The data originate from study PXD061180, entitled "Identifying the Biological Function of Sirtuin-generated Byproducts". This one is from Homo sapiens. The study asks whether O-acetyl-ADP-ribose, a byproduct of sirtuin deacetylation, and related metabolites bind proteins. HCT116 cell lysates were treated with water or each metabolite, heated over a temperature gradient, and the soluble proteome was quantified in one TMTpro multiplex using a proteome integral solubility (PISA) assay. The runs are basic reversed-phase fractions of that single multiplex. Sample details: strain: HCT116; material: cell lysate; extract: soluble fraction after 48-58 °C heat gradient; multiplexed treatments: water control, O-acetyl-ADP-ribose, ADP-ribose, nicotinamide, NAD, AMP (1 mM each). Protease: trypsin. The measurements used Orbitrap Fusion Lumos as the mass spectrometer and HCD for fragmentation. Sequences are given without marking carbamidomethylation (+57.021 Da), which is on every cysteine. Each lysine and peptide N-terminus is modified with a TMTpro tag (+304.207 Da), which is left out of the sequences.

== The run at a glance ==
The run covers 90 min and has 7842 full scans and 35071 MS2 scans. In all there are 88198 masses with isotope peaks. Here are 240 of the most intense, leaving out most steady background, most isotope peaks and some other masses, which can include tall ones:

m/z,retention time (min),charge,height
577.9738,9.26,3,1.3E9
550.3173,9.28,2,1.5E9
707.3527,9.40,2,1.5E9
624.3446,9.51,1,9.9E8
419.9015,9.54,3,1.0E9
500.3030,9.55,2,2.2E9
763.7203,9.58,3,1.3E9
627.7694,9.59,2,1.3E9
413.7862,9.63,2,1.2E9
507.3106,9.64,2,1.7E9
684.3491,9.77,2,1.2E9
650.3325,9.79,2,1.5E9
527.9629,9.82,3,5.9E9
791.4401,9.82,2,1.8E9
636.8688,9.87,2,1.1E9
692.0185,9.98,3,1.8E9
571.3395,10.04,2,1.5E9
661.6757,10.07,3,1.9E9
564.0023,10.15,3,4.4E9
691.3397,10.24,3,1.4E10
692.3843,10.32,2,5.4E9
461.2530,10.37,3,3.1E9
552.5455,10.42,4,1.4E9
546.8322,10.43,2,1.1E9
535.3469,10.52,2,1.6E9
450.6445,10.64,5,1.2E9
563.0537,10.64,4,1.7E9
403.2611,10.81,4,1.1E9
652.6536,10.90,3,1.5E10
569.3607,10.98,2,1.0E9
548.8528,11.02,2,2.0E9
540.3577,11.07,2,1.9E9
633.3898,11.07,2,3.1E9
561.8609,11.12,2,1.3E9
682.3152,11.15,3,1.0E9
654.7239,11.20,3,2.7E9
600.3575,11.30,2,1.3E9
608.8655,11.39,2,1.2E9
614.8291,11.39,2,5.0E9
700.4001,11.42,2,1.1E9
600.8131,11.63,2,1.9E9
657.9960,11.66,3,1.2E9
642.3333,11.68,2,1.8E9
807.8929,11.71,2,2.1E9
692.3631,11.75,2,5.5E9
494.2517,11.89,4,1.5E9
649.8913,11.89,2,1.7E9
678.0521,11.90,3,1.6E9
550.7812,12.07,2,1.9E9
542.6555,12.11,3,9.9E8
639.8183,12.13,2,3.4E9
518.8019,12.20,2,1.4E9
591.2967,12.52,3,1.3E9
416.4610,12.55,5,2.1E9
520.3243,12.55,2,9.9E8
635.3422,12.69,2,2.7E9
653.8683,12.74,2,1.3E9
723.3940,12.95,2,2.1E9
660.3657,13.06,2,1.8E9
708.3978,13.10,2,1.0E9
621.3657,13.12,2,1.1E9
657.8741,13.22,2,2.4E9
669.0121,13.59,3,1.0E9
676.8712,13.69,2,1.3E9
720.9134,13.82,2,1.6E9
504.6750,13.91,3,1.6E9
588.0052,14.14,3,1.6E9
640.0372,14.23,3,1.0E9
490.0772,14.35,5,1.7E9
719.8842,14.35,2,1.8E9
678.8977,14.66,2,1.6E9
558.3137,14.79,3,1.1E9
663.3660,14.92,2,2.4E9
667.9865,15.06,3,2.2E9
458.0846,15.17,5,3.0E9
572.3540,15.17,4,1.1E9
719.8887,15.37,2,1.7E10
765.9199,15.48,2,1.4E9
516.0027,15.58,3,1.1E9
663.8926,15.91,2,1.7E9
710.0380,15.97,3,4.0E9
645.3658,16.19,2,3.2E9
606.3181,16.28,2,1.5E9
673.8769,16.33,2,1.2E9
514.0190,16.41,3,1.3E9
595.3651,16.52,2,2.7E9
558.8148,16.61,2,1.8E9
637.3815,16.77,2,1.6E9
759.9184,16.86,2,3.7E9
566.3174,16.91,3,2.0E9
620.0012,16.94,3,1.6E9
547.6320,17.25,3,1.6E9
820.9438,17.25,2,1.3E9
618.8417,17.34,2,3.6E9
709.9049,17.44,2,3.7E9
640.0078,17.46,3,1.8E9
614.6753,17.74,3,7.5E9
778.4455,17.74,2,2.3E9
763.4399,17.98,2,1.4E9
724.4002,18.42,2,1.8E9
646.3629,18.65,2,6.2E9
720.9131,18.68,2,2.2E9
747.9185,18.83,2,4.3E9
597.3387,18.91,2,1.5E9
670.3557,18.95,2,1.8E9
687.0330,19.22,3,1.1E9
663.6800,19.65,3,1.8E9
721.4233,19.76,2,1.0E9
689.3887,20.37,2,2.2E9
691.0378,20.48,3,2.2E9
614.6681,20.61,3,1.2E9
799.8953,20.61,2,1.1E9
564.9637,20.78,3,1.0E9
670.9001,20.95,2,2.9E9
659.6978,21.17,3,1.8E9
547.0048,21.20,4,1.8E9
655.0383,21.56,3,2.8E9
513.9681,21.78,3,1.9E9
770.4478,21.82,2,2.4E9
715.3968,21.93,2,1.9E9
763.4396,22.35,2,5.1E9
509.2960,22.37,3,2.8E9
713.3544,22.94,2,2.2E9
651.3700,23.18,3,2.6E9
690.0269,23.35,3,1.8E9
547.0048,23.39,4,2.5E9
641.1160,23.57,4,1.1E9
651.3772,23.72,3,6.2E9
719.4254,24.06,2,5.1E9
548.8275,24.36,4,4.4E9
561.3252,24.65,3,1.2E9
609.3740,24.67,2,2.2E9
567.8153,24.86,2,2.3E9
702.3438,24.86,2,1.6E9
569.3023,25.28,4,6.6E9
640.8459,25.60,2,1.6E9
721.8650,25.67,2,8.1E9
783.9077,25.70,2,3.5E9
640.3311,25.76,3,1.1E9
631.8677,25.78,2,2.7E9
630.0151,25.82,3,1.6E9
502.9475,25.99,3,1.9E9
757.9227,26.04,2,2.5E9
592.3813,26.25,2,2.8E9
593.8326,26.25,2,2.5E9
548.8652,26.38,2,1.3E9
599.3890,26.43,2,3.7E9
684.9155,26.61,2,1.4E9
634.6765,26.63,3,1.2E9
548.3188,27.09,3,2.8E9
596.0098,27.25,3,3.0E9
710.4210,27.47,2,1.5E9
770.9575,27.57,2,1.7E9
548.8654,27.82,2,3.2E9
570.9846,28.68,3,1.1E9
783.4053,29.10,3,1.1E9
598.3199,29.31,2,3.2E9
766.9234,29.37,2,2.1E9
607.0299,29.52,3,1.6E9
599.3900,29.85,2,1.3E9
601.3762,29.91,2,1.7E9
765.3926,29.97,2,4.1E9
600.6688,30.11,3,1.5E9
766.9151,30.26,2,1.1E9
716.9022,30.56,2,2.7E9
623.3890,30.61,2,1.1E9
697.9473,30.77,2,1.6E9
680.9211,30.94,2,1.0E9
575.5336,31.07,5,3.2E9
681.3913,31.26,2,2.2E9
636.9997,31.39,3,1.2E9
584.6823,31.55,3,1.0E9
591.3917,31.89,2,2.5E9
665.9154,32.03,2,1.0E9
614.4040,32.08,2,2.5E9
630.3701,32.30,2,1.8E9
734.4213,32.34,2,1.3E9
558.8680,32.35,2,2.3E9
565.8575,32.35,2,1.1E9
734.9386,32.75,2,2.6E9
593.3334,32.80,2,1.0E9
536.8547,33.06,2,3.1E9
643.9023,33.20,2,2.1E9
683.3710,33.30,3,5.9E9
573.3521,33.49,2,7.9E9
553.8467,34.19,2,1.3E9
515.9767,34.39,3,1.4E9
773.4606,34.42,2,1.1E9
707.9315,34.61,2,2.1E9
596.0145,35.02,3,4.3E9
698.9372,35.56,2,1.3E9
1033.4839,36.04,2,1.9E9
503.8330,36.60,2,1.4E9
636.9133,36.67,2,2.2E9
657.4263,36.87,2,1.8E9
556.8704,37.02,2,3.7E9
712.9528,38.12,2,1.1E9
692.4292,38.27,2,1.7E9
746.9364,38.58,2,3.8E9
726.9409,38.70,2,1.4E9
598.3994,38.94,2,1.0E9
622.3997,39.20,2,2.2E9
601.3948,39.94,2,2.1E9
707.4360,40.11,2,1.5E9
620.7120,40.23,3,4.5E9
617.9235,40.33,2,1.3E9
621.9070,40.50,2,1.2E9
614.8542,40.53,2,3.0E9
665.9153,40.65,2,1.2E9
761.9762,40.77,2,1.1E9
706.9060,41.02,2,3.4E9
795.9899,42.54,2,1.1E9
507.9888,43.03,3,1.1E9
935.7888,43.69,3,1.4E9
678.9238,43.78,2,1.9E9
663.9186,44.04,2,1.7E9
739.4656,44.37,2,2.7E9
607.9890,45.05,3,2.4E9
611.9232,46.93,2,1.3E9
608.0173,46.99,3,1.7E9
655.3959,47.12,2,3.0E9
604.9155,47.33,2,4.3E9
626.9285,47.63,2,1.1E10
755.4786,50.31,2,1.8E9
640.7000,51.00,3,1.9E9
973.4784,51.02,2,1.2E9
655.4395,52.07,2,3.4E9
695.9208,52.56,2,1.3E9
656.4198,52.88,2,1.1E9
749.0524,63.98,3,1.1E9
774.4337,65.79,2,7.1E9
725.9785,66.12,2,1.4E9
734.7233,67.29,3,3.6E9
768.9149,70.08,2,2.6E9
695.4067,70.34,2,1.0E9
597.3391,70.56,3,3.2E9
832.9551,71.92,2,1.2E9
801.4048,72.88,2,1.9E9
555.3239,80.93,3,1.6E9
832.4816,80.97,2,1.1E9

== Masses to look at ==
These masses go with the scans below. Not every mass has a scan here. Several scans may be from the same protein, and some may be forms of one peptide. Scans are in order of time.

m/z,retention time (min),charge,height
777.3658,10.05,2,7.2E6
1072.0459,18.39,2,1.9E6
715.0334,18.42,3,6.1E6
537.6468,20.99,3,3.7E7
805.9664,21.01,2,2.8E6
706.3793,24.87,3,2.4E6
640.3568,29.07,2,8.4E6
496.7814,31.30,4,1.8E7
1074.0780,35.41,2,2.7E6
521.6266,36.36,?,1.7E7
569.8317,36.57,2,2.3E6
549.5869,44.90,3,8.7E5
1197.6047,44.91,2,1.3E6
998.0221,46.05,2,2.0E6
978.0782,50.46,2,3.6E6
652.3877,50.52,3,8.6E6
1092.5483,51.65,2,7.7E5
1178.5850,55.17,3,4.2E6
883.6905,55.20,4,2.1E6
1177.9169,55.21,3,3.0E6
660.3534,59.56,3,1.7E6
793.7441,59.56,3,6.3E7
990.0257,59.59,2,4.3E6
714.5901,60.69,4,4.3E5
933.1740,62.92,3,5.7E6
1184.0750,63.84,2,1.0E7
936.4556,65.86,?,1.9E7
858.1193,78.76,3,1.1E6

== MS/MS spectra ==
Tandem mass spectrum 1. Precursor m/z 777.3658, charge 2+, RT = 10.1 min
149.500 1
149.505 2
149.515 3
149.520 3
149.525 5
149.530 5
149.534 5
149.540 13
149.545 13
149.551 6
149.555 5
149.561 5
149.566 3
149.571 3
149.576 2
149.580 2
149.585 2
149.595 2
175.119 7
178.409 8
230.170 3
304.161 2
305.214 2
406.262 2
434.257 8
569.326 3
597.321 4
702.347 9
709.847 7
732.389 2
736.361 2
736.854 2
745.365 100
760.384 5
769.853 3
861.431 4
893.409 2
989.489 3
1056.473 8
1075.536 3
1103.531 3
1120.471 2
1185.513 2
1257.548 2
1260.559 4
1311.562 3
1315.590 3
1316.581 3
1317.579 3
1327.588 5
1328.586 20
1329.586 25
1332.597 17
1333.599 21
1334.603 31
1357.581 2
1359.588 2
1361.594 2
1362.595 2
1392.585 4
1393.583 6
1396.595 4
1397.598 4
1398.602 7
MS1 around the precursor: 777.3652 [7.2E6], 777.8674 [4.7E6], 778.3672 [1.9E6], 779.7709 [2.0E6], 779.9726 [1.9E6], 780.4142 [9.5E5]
ID: EYYTQNM(+15.99)ER (prob. 90%)
From: Pre-mRNA-splicing factor RBM22 (RBM22, Q9NW64)
What each peak is:
ion	m/z
y1	175.119
y2	304.161
tag ion	305.214
a1	406.262
b1	434.257
a2	569.326
b2	597.321
a3	732.389
precursor-CH4SO++	745.365
b3	760.384
b4	861.431
y7-CH4SO	893.409
b5	989.489
y8-CH4SO	1056.473
a6	1075.536
b6	1103.531
y8	1120.471
b8-H2O	1361.594
b8-NH3	1362.595

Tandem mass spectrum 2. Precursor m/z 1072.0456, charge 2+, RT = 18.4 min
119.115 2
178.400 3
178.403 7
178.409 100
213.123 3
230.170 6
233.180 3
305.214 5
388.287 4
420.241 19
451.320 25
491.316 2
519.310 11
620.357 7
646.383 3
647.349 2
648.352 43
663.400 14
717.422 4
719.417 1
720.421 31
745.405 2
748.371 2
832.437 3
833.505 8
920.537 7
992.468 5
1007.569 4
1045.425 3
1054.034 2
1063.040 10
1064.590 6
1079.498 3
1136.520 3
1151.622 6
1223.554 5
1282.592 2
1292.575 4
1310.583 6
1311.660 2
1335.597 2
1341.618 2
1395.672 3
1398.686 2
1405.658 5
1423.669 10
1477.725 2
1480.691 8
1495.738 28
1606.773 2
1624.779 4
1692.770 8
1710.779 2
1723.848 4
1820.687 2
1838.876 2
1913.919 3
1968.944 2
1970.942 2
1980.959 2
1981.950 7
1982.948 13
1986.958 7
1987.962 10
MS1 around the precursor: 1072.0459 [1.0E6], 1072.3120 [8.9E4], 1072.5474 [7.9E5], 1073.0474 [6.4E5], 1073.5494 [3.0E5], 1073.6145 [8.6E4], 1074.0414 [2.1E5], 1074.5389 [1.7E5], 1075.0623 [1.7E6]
ID: DVEPSCSGSSLGPDK (prob. 99%)
From: Peroxynitrite isomerase THAP4 (THAP4, Q8WY91)
What each peak is:
ion	m/z
tag ion	305.214
b1	420.241
y1	451.320
a2	491.316
b2	519.310
a3	620.357
b3	648.352
y3	663.400
y4	720.421
b4	745.405
y12++	748.371
b5	832.437
y5	833.505
y6	920.537
b6	992.468
y7	1007.569
precursor-H2O++	1063.040
y8	1064.590
b7	1079.498
b8	1136.520
y9	1151.622
b9	1223.554
a10	1282.592
b10-H2O	1292.575
b10	1310.583
y10	1311.660
a11	1395.672
y11	1398.686
b11-H2O	1405.658
b11	1423.669
y12-H2O	1477.725
b12	1480.691
y12	1495.738
y13-H2O	1606.773
y13	1624.779
b14	1692.770
y14	1723.848

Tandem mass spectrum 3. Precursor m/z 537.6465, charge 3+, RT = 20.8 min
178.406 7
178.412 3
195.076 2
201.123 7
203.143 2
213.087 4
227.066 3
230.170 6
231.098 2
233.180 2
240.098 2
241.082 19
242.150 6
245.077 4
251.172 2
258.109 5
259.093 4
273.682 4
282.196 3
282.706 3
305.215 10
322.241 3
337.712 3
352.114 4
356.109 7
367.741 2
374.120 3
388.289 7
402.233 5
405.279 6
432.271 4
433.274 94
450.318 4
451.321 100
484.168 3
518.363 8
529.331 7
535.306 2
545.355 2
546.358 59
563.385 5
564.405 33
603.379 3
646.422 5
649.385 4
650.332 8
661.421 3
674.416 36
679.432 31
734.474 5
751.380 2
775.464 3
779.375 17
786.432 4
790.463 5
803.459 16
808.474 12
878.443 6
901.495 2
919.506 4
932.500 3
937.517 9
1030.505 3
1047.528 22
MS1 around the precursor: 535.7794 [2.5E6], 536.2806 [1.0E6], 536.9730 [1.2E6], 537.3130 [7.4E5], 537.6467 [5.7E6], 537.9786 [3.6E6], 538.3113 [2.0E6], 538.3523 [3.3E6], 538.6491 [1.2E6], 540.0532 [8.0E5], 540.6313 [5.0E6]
ID: QLQEEDLK (prob. 99%)
From: Coiled-coil domain-containing protein 50 (CCDC50, Q8IVM0) (or a close relative)
What each peak is:
ion	m/z
ED-H2O internal	227.066
EE-CO internal	231.098
QE-H2O internal	240.098
EE-H2O internal	241.082
LQ internal	242.150
ED internal	245.077
QE internal	258.109
EE internal	259.093
y2++	282.706
tag ion	305.215
EED-H2O internal	356.109
EED internal	374.120
a1	405.279
b1	433.274
y1	451.321
a2	518.363
b2-NH3	529.331
b2	546.358
y2	564.405
a3	646.422
y3-H2O	661.421
b3	674.416
y3	679.432
a4	775.464
b4-NH3	786.432
y4-H2O	790.463
b4	803.459
y4	808.474
y5-H2O	919.506
b5	932.500
y5	937.517
b6-NH3	1030.505
b6	1047.528

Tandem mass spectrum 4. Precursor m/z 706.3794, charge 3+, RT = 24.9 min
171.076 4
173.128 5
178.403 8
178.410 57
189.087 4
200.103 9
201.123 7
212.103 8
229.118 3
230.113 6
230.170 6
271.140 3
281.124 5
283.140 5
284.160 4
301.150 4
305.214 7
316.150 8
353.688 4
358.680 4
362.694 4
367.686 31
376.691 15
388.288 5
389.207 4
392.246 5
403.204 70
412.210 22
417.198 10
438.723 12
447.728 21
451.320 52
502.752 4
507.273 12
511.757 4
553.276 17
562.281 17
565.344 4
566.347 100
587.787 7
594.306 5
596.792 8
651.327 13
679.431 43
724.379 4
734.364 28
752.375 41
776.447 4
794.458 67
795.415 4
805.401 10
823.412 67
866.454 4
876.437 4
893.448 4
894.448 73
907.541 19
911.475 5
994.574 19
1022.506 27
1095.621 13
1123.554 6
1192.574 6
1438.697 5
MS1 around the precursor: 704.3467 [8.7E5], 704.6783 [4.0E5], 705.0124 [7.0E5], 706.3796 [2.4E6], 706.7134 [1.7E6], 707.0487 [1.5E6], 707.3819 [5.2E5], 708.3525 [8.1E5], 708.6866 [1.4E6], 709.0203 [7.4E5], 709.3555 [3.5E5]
ID: SDSGTAAQTSLDIDK (prob. 99%)
From: BRCA1-A complex subunit RAP80 (UIMC1, Q96RL1)
What each peak is:
ion	m/z
TS-H2O internal	171.076
SL-CO internal	173.128
TS internal	189.087
AQ internal	200.103
SL internal	201.123
QT-H2O internal	212.103
LD internal	229.118
QT internal	230.113
AAQ internal	271.140
AQT-H2O internal	283.140
AQT internal	301.150
tag ion	305.214
SLD internal	316.150
b1	392.246
TSLD internal	417.198
y1	451.320
b2	507.273
y2	566.347
b3	594.306
b4	651.327
y3	679.431
a5	724.379
b5-H2O	734.364
b5	752.375
y4-H2O	776.447
y4	794.458
a6	795.415
b6-H2O	805.401
b6	823.412
a7	866.454
b7-H2O	876.437
b7	894.448
y5	907.541
y6	994.574
b8	1022.506
y7	1095.621
b9	1123.554
b10-H2O	1192.574
b12	1438.697

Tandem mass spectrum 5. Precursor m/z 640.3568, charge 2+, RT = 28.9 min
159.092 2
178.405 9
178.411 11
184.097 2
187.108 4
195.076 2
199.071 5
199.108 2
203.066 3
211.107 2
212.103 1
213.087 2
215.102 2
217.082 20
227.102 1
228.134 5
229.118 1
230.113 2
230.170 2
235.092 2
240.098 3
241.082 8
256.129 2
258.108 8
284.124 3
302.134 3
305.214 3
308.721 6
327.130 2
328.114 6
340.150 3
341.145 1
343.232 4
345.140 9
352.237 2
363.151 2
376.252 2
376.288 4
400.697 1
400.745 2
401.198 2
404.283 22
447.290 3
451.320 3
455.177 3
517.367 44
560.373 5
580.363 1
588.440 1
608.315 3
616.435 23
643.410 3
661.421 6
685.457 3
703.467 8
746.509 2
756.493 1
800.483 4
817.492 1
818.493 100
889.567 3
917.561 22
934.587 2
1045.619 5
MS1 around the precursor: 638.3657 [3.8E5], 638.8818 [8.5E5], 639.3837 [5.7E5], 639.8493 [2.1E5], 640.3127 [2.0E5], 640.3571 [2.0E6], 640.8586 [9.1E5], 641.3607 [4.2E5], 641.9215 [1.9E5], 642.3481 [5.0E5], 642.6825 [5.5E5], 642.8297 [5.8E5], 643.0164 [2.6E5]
ID: VIVSDVQES (prob. 99%)
From: Splicing factor 3B subunit 3 (SF3B3, Q15393)
What each peak is:
ion	m/z
VS internal	187.108
SD internal	203.066
DV internal	215.102
y2-H2O	217.082
VQ internal	228.134
QE-CO internal	230.113
y2	235.092
QE-H2O internal	240.098
QE internal	258.108
VSD-H2O internal	284.124
VSD internal	302.134
tag ion	305.214
y3-H2O	345.140
y3	363.151
a1	376.288
b1	404.283
b2	517.367
a3	588.440
b3	616.435
b4-H2O	685.457
b4	703.467
b5-H2O	800.483
b5	818.493
a6	889.567
b6	917.561
b7	1045.619

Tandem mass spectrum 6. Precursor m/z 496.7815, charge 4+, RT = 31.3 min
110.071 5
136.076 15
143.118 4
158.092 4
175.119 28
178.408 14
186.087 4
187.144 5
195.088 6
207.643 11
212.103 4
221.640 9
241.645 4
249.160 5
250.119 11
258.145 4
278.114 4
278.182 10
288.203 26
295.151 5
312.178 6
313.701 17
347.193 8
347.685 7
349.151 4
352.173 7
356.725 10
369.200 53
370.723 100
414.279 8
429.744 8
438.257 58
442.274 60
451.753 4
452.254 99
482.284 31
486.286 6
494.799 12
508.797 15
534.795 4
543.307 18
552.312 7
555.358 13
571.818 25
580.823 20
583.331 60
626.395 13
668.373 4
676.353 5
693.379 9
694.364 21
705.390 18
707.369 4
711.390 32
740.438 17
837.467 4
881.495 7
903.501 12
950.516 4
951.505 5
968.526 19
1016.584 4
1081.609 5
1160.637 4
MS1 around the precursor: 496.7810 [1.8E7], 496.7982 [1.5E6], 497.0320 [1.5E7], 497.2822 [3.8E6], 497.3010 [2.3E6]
ID: HIANYISGIQTIGHR (prob. 99%)
From: Splicing factor 3B subunit 3 (SF3B3, Q15393)
What each peak is:
ion	m/z
imm. H	110.071
imm. Y	136.076
y1-NH3	158.092
y1	175.119
AN internal	186.087
GH internal	195.088
b1++	221.640
y4++	241.645
NY-CO internal	250.119
ISG internal	258.145
NY internal	278.114
b2++	278.182
y2-NH3	295.151
y2	312.178
b3++	313.701
y6-H2O++	347.193
y6-NH3++	347.685
ANY internal	349.151
y3-NH3	352.173
y3	369.200
b4++	370.723
a1	414.279
b1	442.274
b5++	452.254
y4	482.284
b6++	508.797
b7-H2O++	543.307
b7++	552.312
b2	555.358
b8-H2O++	571.818
b8++	580.823
y5	583.331
b3	626.395
y6-H2O	693.379
y6-NH3	694.364
y6	711.390
b4	740.438
y8	881.495
b5	903.501
y9-H2O	950.516
y9-NH3	951.505
y9	968.526
b6	1016.584
y10	1081.609
b8	1160.637

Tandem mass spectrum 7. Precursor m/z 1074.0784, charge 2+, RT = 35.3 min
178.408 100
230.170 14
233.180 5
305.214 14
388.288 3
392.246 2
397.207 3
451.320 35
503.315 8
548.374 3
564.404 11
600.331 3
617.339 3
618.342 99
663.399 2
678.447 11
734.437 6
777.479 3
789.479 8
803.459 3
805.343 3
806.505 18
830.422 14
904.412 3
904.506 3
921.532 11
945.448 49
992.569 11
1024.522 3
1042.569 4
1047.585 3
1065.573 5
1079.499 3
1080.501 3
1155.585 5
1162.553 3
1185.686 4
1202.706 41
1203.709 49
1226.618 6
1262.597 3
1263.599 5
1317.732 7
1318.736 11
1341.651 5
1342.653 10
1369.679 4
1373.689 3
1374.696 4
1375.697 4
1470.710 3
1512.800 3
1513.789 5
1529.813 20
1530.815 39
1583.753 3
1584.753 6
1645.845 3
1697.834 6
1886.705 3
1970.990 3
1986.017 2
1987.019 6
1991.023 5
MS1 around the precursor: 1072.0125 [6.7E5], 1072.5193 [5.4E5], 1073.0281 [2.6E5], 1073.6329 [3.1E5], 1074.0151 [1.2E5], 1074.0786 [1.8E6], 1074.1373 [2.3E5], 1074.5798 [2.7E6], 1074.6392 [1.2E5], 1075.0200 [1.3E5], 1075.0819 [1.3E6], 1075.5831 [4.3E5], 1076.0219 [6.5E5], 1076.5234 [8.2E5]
ID: PTDPDDPLADQNIK (prob. 99%)
From: Pre-mRNA-splicing factor RBM22 (RBM22, Q9NW64)
What each peak is:
ion	m/z
tag ion	305.214
DPLA internal	397.207
y1	451.320
b2	503.315
y2	564.404
b3-H2O	600.331
b3	618.342
y3	678.447
y4-NH3	789.479
y4	806.505
b5	830.422
y5-NH3	904.506
y5	921.532
b6	945.448
y6	992.569
precursor-NH3++	1065.573
b8	1155.585
y8-NH3	1185.686
y8	1202.706
y8 isotope	1203.709
b9	1226.618
y9	1317.732
y9 isotope	1318.736
b10	1341.651
y11	1529.813
b12	1583.753

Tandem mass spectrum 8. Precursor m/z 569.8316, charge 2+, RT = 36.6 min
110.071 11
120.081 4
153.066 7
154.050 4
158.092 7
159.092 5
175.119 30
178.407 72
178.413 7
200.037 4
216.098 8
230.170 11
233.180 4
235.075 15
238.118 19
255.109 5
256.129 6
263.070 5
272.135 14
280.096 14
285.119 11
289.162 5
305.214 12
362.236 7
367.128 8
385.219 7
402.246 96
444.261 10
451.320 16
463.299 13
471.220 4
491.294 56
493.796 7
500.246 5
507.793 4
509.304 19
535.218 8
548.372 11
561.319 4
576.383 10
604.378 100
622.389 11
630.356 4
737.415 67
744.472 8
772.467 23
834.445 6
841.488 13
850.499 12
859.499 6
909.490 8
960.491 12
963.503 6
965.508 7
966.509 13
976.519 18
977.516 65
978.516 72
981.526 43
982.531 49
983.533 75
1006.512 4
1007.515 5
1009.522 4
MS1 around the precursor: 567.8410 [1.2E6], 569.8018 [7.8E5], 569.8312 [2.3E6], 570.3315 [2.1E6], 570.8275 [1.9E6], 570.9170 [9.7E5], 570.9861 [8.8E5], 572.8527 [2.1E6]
ID: GFLDLNR (prob. 99%)
From: 18S rRNA aminocarboxypropyltransferase (TSR3, Q9UJK0)
What each peak is:
ion	m/z
imm. F	120.081
y1-NH3	158.092
y1	175.119
y2-NH3	272.135
y2	289.162
tag ion	305.214
b1	362.236
y3-NH3	385.219
y3	402.246
b2-H2O	491.294
y4-NH3	500.246
b2	509.304
precursor-NH3++	561.319
b3-H2O	604.378
b3	622.389
y5	630.356
b4	737.415
b5	850.499

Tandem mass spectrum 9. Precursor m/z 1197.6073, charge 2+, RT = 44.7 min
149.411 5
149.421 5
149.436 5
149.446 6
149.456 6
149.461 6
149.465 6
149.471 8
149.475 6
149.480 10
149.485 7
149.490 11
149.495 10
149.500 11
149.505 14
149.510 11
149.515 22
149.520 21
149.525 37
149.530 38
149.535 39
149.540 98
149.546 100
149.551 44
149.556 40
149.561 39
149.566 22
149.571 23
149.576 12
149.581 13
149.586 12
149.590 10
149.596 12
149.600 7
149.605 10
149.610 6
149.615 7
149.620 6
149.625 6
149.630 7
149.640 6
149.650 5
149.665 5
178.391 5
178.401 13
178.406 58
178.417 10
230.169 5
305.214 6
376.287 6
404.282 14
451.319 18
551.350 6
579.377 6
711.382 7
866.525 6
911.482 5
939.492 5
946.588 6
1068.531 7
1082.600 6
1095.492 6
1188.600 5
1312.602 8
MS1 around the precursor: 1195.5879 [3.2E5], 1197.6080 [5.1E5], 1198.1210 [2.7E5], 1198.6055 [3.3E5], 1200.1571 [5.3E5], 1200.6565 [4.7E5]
ID: VFCVEEEDSESSLQK (prob. 90%)
From: Ribosomal RNA processing protein 1 homolog B (RRP1B, Q14684)
What each peak is:
ion	m/z
tag ion	305.214
a1	376.287
b1	404.282
y1	451.319
b2	551.350
y2	579.377
b3	711.382
y5	866.525
b5	939.492
b6	1068.531
y7	1082.600
precursor-H2O++	1188.600
b8	1312.602

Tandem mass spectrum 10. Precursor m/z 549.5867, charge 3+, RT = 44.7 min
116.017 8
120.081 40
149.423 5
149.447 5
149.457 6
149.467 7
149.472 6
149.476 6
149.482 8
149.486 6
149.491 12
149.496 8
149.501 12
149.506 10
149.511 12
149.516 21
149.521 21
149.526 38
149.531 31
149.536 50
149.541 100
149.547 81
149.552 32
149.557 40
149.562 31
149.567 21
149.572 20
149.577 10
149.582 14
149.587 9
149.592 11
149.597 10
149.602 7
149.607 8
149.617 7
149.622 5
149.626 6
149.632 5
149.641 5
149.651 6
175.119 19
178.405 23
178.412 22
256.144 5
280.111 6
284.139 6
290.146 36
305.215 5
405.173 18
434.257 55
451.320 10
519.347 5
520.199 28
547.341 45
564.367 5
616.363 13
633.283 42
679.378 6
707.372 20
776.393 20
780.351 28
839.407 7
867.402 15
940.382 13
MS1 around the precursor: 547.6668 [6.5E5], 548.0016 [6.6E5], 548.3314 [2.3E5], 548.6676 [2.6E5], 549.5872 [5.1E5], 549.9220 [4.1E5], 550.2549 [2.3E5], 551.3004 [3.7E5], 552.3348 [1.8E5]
ID: ELCCFLDDDR (prob. 99%)
From: Coiled-coil domain-containing protein 85C (CCDC85C, A6NKD9)
What each peak is:
ion	m/z
imm. F	120.081
y1	175.119
y2	290.146
tag ion	305.215
y3	405.173
b1	434.257
a2	519.347
y4	520.199
b2	547.341
y5	633.283
a3	679.378
b3	707.372
y6	780.351
a4	839.407
b4	867.402
y7	940.382

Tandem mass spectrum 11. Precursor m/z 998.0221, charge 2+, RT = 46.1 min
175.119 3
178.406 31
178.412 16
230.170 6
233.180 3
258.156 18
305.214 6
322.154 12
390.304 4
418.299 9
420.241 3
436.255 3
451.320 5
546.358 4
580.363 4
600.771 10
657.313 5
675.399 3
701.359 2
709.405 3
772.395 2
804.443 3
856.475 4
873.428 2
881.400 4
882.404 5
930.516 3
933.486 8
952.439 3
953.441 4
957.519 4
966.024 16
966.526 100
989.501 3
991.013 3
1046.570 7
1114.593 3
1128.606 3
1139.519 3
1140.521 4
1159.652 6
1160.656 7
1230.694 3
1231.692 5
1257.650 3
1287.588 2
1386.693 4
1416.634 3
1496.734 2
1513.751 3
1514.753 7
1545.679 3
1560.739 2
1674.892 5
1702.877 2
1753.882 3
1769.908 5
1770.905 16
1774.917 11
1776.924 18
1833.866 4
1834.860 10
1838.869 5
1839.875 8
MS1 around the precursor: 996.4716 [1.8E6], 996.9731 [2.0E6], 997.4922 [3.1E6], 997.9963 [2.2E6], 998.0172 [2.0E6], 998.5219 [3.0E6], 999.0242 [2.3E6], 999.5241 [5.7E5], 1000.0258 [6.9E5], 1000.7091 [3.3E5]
ID: LQEEELLATQVDM(+15.99)R (prob. 90%)
From: Coiled-coil domain-containing protein 50 (CCDC50, Q8IVM0)
What each peak is:
ion	m/z
y1	175.119
y2-CH4SO	258.156
tag ion	305.214
y2	322.154
a1	390.304
b1	418.299
b2	546.358
b3	675.399
y6-CH4SO	701.359
y7-CH4SO	772.395
b4	804.443
b5	933.486
precursor-CH4SO++	966.024
b6	1046.570
b7	1159.652
b7 isotope	1160.656
b8	1230.694
y13-CH4SO	1513.751

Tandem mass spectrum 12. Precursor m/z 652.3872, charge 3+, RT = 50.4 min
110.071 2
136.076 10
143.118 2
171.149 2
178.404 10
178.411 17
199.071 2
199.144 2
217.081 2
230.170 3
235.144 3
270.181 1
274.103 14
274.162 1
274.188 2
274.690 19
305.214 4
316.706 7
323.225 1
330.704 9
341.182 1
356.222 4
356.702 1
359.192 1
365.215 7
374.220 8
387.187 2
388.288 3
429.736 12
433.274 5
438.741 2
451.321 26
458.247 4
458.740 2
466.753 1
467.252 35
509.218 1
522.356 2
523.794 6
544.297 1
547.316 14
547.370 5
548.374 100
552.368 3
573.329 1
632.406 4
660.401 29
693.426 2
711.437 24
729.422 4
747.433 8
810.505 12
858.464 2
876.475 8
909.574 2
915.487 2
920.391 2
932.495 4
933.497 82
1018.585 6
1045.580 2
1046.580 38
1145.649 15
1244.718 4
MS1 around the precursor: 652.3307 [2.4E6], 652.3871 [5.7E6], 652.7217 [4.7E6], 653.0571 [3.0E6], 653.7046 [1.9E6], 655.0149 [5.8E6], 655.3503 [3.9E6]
ID: QNISEGLVVYPK (prob. 99%)
From: Adenylosuccinate lyase (ADSL, P30566)
What each peak is:
ion	m/z
imm. Y	136.076
VV-CO internal	171.149
SE-H2O internal	199.071
VV internal	199.144
SE internal	217.081
GLV internal	270.181
SEG internal	274.103
y2++	274.690
tag ion	305.214
y3++	356.222
ISEG internal	387.187
b1	433.274
y1	451.321
b2	547.316
y2	548.374
a3	632.406
b3	660.401
y3-H2O	693.426
y3	711.437
b4-H2O	729.422
b4	747.433
y4	810.505
b5-H2O	858.464
b5	876.475
y5	909.574
b6-H2O	915.487
b6	933.497
a7	1018.585
b7	1046.580
b8	1145.649
b9	1244.718

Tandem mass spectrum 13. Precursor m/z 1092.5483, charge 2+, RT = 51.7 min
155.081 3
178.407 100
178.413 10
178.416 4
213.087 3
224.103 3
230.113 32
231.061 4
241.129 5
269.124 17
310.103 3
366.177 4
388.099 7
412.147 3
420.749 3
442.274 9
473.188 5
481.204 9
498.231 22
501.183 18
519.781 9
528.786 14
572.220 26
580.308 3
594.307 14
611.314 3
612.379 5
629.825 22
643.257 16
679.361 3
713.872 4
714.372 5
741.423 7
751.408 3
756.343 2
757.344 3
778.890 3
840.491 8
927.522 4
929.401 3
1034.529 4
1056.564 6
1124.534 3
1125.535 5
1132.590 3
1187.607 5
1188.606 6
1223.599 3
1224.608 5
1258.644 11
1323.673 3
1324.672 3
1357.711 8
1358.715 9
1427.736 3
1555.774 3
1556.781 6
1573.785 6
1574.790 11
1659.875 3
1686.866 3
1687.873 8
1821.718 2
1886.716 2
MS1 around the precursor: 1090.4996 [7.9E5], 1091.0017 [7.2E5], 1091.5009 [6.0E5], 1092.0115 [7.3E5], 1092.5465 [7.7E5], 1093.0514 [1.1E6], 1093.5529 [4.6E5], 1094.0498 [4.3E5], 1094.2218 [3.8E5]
ID: HGLEVSEMAVSELPGNPN (prob. 99%)
From: Splicing factor 3B subunit 3 (SF3B3, Q15393)
What each peak is:
ion	m/z
y2-NH3	213.087
y2	230.113
PGN internal	269.124
PGNP internal	366.177
b1	442.274
y5-NH3	481.204
y5	498.231
y6	611.314
b3	612.379
b9++	629.825
b10++	679.361
b11-H2O++	713.872
b11-H2O++ isotope	714.372
b4	741.423
b5	840.491
b6	927.522
b7	1056.564
b8	1187.607
b8 isotope	1188.606
b9	1258.644
b10	1357.711
b10 isotope	1358.715
b12-H2O	1555.774
b12	1573.785
b12 isotope	1574.790
b13	1686.866

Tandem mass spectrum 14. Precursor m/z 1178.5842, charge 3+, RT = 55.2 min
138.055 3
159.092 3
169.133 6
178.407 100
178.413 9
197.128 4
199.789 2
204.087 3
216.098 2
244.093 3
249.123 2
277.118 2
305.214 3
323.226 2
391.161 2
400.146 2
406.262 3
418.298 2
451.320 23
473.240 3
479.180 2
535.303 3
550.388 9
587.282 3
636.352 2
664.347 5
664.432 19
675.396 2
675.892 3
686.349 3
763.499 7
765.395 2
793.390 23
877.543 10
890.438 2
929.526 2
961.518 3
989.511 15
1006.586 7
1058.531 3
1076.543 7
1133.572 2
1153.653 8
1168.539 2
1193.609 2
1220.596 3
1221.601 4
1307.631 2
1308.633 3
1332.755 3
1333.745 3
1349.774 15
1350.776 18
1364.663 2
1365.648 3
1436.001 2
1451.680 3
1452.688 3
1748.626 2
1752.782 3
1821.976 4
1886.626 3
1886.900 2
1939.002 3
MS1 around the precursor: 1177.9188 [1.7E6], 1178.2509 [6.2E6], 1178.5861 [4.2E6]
ID: TEEEPVSGSSGSWDQSSQPVFENVNVK with an M+2 precursor (prob. 95%)
From: BRCA1-A complex subunit RAP80 (UIMC1, Q96RL1)
What each peak is:
ion	m/z
imm. W	159.092
PV-CO internal	169.133
PV internal	197.128
QS internal	216.098
DQ internal	244.093
FE-CO internal	249.123
FE internal	277.118
tag ion	305.214
FEN internal	391.161
b1	406.262
y1	451.320
PVFE internal	473.240
b2	535.303
y2	550.388
PVFEN internal	587.282
a3	636.352
b3	664.347
y3	664.432
y9++	675.396
y9++ isotope	675.892
PVFENV internal	686.349
y4	763.499
a4	765.395
b4	793.390
y5	877.543
b5	890.438
a6	961.518
b6	989.511
y6	1006.586
b7-H2O	1058.531
b7	1076.543
b8	1133.572
y7	1153.653
b9	1220.596
b9 isotope	1221.601
b10	1307.631
b10 isotope	1308.633
y9-NH3	1332.755
y9	1349.774
y9 isotope	1350.776
b12	1451.680
b12 isotope	1452.688
b14	1752.782

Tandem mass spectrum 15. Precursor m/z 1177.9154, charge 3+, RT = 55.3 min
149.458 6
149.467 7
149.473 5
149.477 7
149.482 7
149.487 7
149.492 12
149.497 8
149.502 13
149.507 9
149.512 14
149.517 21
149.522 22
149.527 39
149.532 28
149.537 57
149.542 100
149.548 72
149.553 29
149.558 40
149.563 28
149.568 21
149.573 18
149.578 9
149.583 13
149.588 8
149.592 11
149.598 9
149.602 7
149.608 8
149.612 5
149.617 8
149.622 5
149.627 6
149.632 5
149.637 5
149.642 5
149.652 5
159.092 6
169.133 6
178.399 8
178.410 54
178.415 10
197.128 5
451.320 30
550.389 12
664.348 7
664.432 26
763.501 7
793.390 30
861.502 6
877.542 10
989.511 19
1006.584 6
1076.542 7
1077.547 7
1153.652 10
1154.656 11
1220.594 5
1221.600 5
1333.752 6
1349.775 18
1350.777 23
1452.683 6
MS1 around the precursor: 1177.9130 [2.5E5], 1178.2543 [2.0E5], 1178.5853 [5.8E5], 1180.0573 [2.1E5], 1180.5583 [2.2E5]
ID: TEEEPVSGSSGSWDQSSQPVFENVNVK (prob. 99%)
From: BRCA1-A complex subunit RAP80 (UIMC1, Q96RL1)
What each peak is:
ion	m/z
imm. W	159.092
y1	451.320
y2	550.389
b3	664.348
y3	664.432
y4	763.501
b4	793.390
y5	877.542
b6	989.511
y6	1006.584
b7	1076.542
b7 isotope	1077.547
y7	1153.652
y7 isotope	1154.656
b9	1220.594
b9 isotope	1221.600
y9	1349.775
y9 isotope	1350.777

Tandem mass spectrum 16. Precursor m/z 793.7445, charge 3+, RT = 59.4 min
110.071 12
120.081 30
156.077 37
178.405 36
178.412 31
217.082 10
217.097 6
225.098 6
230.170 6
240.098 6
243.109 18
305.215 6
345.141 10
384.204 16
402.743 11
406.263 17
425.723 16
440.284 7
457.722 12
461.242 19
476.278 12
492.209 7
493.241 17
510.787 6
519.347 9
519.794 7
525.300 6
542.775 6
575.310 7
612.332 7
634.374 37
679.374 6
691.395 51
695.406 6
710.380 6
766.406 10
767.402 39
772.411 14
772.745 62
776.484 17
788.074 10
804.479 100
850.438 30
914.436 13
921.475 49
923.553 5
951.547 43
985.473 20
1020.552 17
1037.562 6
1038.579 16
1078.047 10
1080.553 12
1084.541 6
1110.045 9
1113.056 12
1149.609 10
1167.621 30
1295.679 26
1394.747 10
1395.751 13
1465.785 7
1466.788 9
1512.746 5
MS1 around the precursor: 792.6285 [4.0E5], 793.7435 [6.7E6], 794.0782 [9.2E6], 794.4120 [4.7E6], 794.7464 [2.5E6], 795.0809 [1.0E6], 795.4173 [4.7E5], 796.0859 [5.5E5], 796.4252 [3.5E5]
ID: not identified

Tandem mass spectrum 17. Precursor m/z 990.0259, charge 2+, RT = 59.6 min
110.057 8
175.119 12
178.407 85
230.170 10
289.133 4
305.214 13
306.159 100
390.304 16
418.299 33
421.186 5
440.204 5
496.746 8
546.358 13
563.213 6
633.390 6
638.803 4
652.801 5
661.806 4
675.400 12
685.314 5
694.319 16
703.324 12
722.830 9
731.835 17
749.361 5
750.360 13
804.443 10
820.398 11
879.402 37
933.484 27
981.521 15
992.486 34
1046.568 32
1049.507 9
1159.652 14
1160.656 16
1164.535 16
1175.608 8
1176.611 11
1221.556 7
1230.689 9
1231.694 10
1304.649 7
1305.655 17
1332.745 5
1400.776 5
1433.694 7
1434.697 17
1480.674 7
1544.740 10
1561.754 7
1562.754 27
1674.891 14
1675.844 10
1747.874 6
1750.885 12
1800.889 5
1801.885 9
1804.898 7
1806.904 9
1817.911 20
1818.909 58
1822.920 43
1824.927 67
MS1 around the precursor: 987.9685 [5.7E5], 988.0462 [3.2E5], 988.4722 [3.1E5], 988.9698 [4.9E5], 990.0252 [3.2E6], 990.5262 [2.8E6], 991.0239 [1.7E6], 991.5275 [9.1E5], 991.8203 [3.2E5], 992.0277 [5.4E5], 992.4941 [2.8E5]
Relative to scan 11, the neutral mass is about 15.99 Da lighter. Shared peaks include scan 11's b2, b3, b4, b5, b6, b7, b8 and y1. Moved by the same mass: that scan's y2 to 306.159.
ID: LQEEELLATQVDMR (prob. 99%)
From: Coiled-coil domain-containing protein 50 (CCDC50, Q8IVM0)
What each peak is:
ion	m/z
y1	175.119
y2-NH3	289.133
tag ion	305.214
y2	306.159
a1	390.304
b1	418.299
y3	421.186
b2	546.358
b3	675.400
y6	749.361
b4	804.443
y7	820.398
b5	933.484
precursor-NH3++	981.521
b6	1046.568
b7	1159.652
b7 isotope	1160.656
y10	1175.608
y10 isotope	1176.611
b8	1230.689
b8 isotope	1231.694
y11	1304.649
y12	1433.694
y13	1561.754

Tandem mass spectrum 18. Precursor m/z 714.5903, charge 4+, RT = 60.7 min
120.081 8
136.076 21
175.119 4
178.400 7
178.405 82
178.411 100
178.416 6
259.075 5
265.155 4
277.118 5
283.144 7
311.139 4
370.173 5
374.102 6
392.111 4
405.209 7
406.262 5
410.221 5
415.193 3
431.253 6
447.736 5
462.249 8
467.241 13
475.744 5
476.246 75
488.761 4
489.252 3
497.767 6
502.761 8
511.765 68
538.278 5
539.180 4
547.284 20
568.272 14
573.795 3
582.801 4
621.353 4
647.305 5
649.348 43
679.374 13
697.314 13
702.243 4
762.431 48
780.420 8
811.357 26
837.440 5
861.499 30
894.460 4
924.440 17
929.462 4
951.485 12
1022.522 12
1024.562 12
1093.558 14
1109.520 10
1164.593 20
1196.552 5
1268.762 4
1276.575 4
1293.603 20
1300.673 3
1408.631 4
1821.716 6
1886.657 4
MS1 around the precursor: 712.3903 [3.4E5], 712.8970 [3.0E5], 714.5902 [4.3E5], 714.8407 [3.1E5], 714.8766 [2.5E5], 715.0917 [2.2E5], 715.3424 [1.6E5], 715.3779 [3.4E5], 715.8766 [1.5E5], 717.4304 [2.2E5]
ID: TGGELVYFEM(+15.99)DPSGQLNEYTER (prob. 99%)
From: Splicing factor 3B subunit 3 (SF3B3, Q15393)
What each peak is:
ion	m/z
imm. F	120.081
imm. Y	136.076
y1	175.119
PSGQ internal	370.173
EM(+15.99)D-H2O internal	374.102
EM(+15.99)D internal	392.111
y3	405.209
b1	406.262
FEM(+15.99)D internal	539.180
y4	568.272
a4	621.353
y11++	647.305
b4	649.348
y5	697.314
b5	762.431
y6	811.357
b6	861.499
y7	924.440
b7	1024.562
y9	1109.520
y10	1196.552
y11-NH3	1276.575
y11	1293.603
b9	1300.673
y12	1408.631

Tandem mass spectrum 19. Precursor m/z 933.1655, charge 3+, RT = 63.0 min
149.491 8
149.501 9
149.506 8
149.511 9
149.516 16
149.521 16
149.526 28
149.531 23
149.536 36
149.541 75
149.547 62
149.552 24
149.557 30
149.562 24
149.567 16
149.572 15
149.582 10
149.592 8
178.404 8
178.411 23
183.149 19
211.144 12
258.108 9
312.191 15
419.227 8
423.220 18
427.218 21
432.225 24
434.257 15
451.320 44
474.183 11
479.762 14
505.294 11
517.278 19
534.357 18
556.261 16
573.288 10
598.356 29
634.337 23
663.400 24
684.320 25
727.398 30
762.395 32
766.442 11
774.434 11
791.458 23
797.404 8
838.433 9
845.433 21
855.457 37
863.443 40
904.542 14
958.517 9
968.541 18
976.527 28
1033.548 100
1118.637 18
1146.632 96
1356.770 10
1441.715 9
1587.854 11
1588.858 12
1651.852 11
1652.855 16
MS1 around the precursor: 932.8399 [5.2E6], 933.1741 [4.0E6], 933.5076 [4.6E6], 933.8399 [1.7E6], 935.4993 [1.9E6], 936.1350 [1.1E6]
ID: EAEQTLGLPITDEQIQEM(+15.99)K (prob. 99%)
From: Adenylosuccinate lyase (ADSL, P30566)
What each peak is:
ion	m/z
LP-CO internal	183.149
LP internal	211.144
EQ internal	258.108
PIT internal	312.191
y4-H2O++	419.227
PITD internal	427.218
b1	434.257
y1	451.320
TDEQ internal	474.183
b2	505.294
y2-CH4SO	534.357
PITDE internal	556.261
y2	598.356
b3	634.337
y3-CH4SO	663.400
PITDEQ internal	684.320
y3	727.398
b4	762.395
y4-CH4SO	791.458
y4-NH3	838.433
b5-H2O	845.433
y4	855.457
b5	863.443
y5-CH4SO	904.542
b6-H2O	958.517
y5	968.541
b6	976.527
b7	1033.548
a8	1118.637
b8	1146.632
b10	1356.770
y9	1441.715
y11-CH4SO	1587.854
y11-CH4SO isotope	1588.858
y11	1651.852
y11 isotope	1652.855

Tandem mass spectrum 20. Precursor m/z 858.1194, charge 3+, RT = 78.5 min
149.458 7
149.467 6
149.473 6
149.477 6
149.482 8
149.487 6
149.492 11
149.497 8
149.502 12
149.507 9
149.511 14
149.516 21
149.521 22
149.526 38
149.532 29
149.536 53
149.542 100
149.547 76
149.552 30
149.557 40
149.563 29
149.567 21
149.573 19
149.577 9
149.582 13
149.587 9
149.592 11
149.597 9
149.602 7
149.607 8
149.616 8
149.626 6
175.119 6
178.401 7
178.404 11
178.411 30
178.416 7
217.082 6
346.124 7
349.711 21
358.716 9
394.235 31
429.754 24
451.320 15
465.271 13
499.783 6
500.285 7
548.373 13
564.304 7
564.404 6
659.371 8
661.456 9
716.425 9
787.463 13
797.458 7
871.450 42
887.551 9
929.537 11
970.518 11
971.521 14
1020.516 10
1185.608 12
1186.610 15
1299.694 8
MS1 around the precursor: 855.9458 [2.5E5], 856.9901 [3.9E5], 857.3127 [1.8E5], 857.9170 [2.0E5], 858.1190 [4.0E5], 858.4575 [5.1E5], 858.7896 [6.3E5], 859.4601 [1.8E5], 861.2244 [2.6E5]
ID: PAATAAAASEELSQVPDEELLR (prob. 90%)
From: Coiled-coil domain-containing protein 85C (CCDC85C, A6NKD9)
What each peak is:
ion	m/z
y1	175.119
y5	659.371
b5	716.425
b6	787.463
y7	871.450
b8	929.537
y8	970.518
y8 isotope	971.521
y10	1185.608
y10 isotope	1186.610

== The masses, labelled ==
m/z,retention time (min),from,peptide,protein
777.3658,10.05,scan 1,EYYTQNM(+15.99)ER,RBM22
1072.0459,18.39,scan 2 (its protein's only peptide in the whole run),DVEPSCSGSSLGPDK,THAP4 (rests on one peptide)
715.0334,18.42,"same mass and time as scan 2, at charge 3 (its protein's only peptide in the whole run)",DVEPSCSGSSLGPDK,THAP4 (rests on one peptide)
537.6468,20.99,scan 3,QLQEEDLK,CCDC50 (or a close relative)
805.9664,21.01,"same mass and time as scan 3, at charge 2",QLQEEDLK,CCDC50 (or a close relative)
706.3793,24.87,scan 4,SDSGTAAQTSLDIDK,UIMC1
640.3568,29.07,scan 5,VIVSDVQES,SF3B3
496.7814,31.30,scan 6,HIANYISGIQTIGHR,SF3B3
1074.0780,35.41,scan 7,PTDPDDPLADQNIK,RBM22
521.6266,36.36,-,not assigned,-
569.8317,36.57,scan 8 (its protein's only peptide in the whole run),GFLDLNR,TSR3 (rests on one peptide)
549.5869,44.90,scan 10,ELCCFLDDDR,CCDC85C
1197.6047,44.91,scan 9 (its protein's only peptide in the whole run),VFCVEEEDSESSLQK,RRP1B (rests on one peptide)
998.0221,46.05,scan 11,LQEEELLATQVDM(+15.99)R,CCDC50
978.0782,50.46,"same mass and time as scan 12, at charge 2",QNISEGLVVYPK,ADSL
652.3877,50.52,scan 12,QNISEGLVVYPK,ADSL
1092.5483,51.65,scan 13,HGLEVSEMAVSELPGNPN,SF3B3
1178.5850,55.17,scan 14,TEEEPVSGSSGSWDQSSQPVFENVNVK with an M+2 precursor,UIMC1
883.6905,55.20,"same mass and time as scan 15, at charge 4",TEEEPVSGSSGSWDQSSQPVFENVNVK,UIMC1
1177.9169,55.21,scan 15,TEEEPVSGSSGSWDQSSQPVFENVNVK,UIMC1
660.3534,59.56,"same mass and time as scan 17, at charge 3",LQEEELLATQVDMR,CCDC50
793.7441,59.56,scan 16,not assigned,-
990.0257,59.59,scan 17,LQEEELLATQVDMR,CCDC50
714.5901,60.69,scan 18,TGGELVYFEM(+15.99)DPSGQLNEYTER,SF3B3
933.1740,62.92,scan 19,EAEQTLGLPITDEQIQEM(+15.99)K,ADSL
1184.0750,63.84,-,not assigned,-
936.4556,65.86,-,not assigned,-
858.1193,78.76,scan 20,PAATAAAASEELSQVPDEELLR,CCDC85C

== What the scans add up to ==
- Scans 1 and 7: 2 peptides of Pre-mRNA-splicing factor RBM22 (RBM22, Q9NW64). These scans cover residues 115-123 and 186-199 of its 420 residues.
- Scans 3, 11 and 17: 2 peptides of Coiled-coil domain-containing protein 50 (CCDC50, Q8IVM0). These scans cover residues 61-68 and 182-195 of its 306 residues. 1 of the peptides could also come from a close relative.
- Scans 4, 14 and 15: 2 peptides of BRCA1-A complex subunit RAP80 (UIMC1, Q96RL1). These scans cover residues 189-215 and 545-559 of its 719 residues.
- Scans 5, 6, 13 and 18: 4 peptides of Splicing factor 3B subunit 3 (SF3B3, Q15393). These scans cover residues 440-457, 559-580 and 985-1008 of its 1217 residues.
- Scans 10 and 20: 2 peptides of Coiled-coil domain-containing protein 85C (CCDC85C, A6NKD9). These scans cover residues 4-25 and 86-95 of its 419 residues.
- Scans 12 and 19: 2 peptides of Adenylosuccinate lyase (ADSL, P30566). These scans cover residues 48-66 and 356-367 of its 484 residues.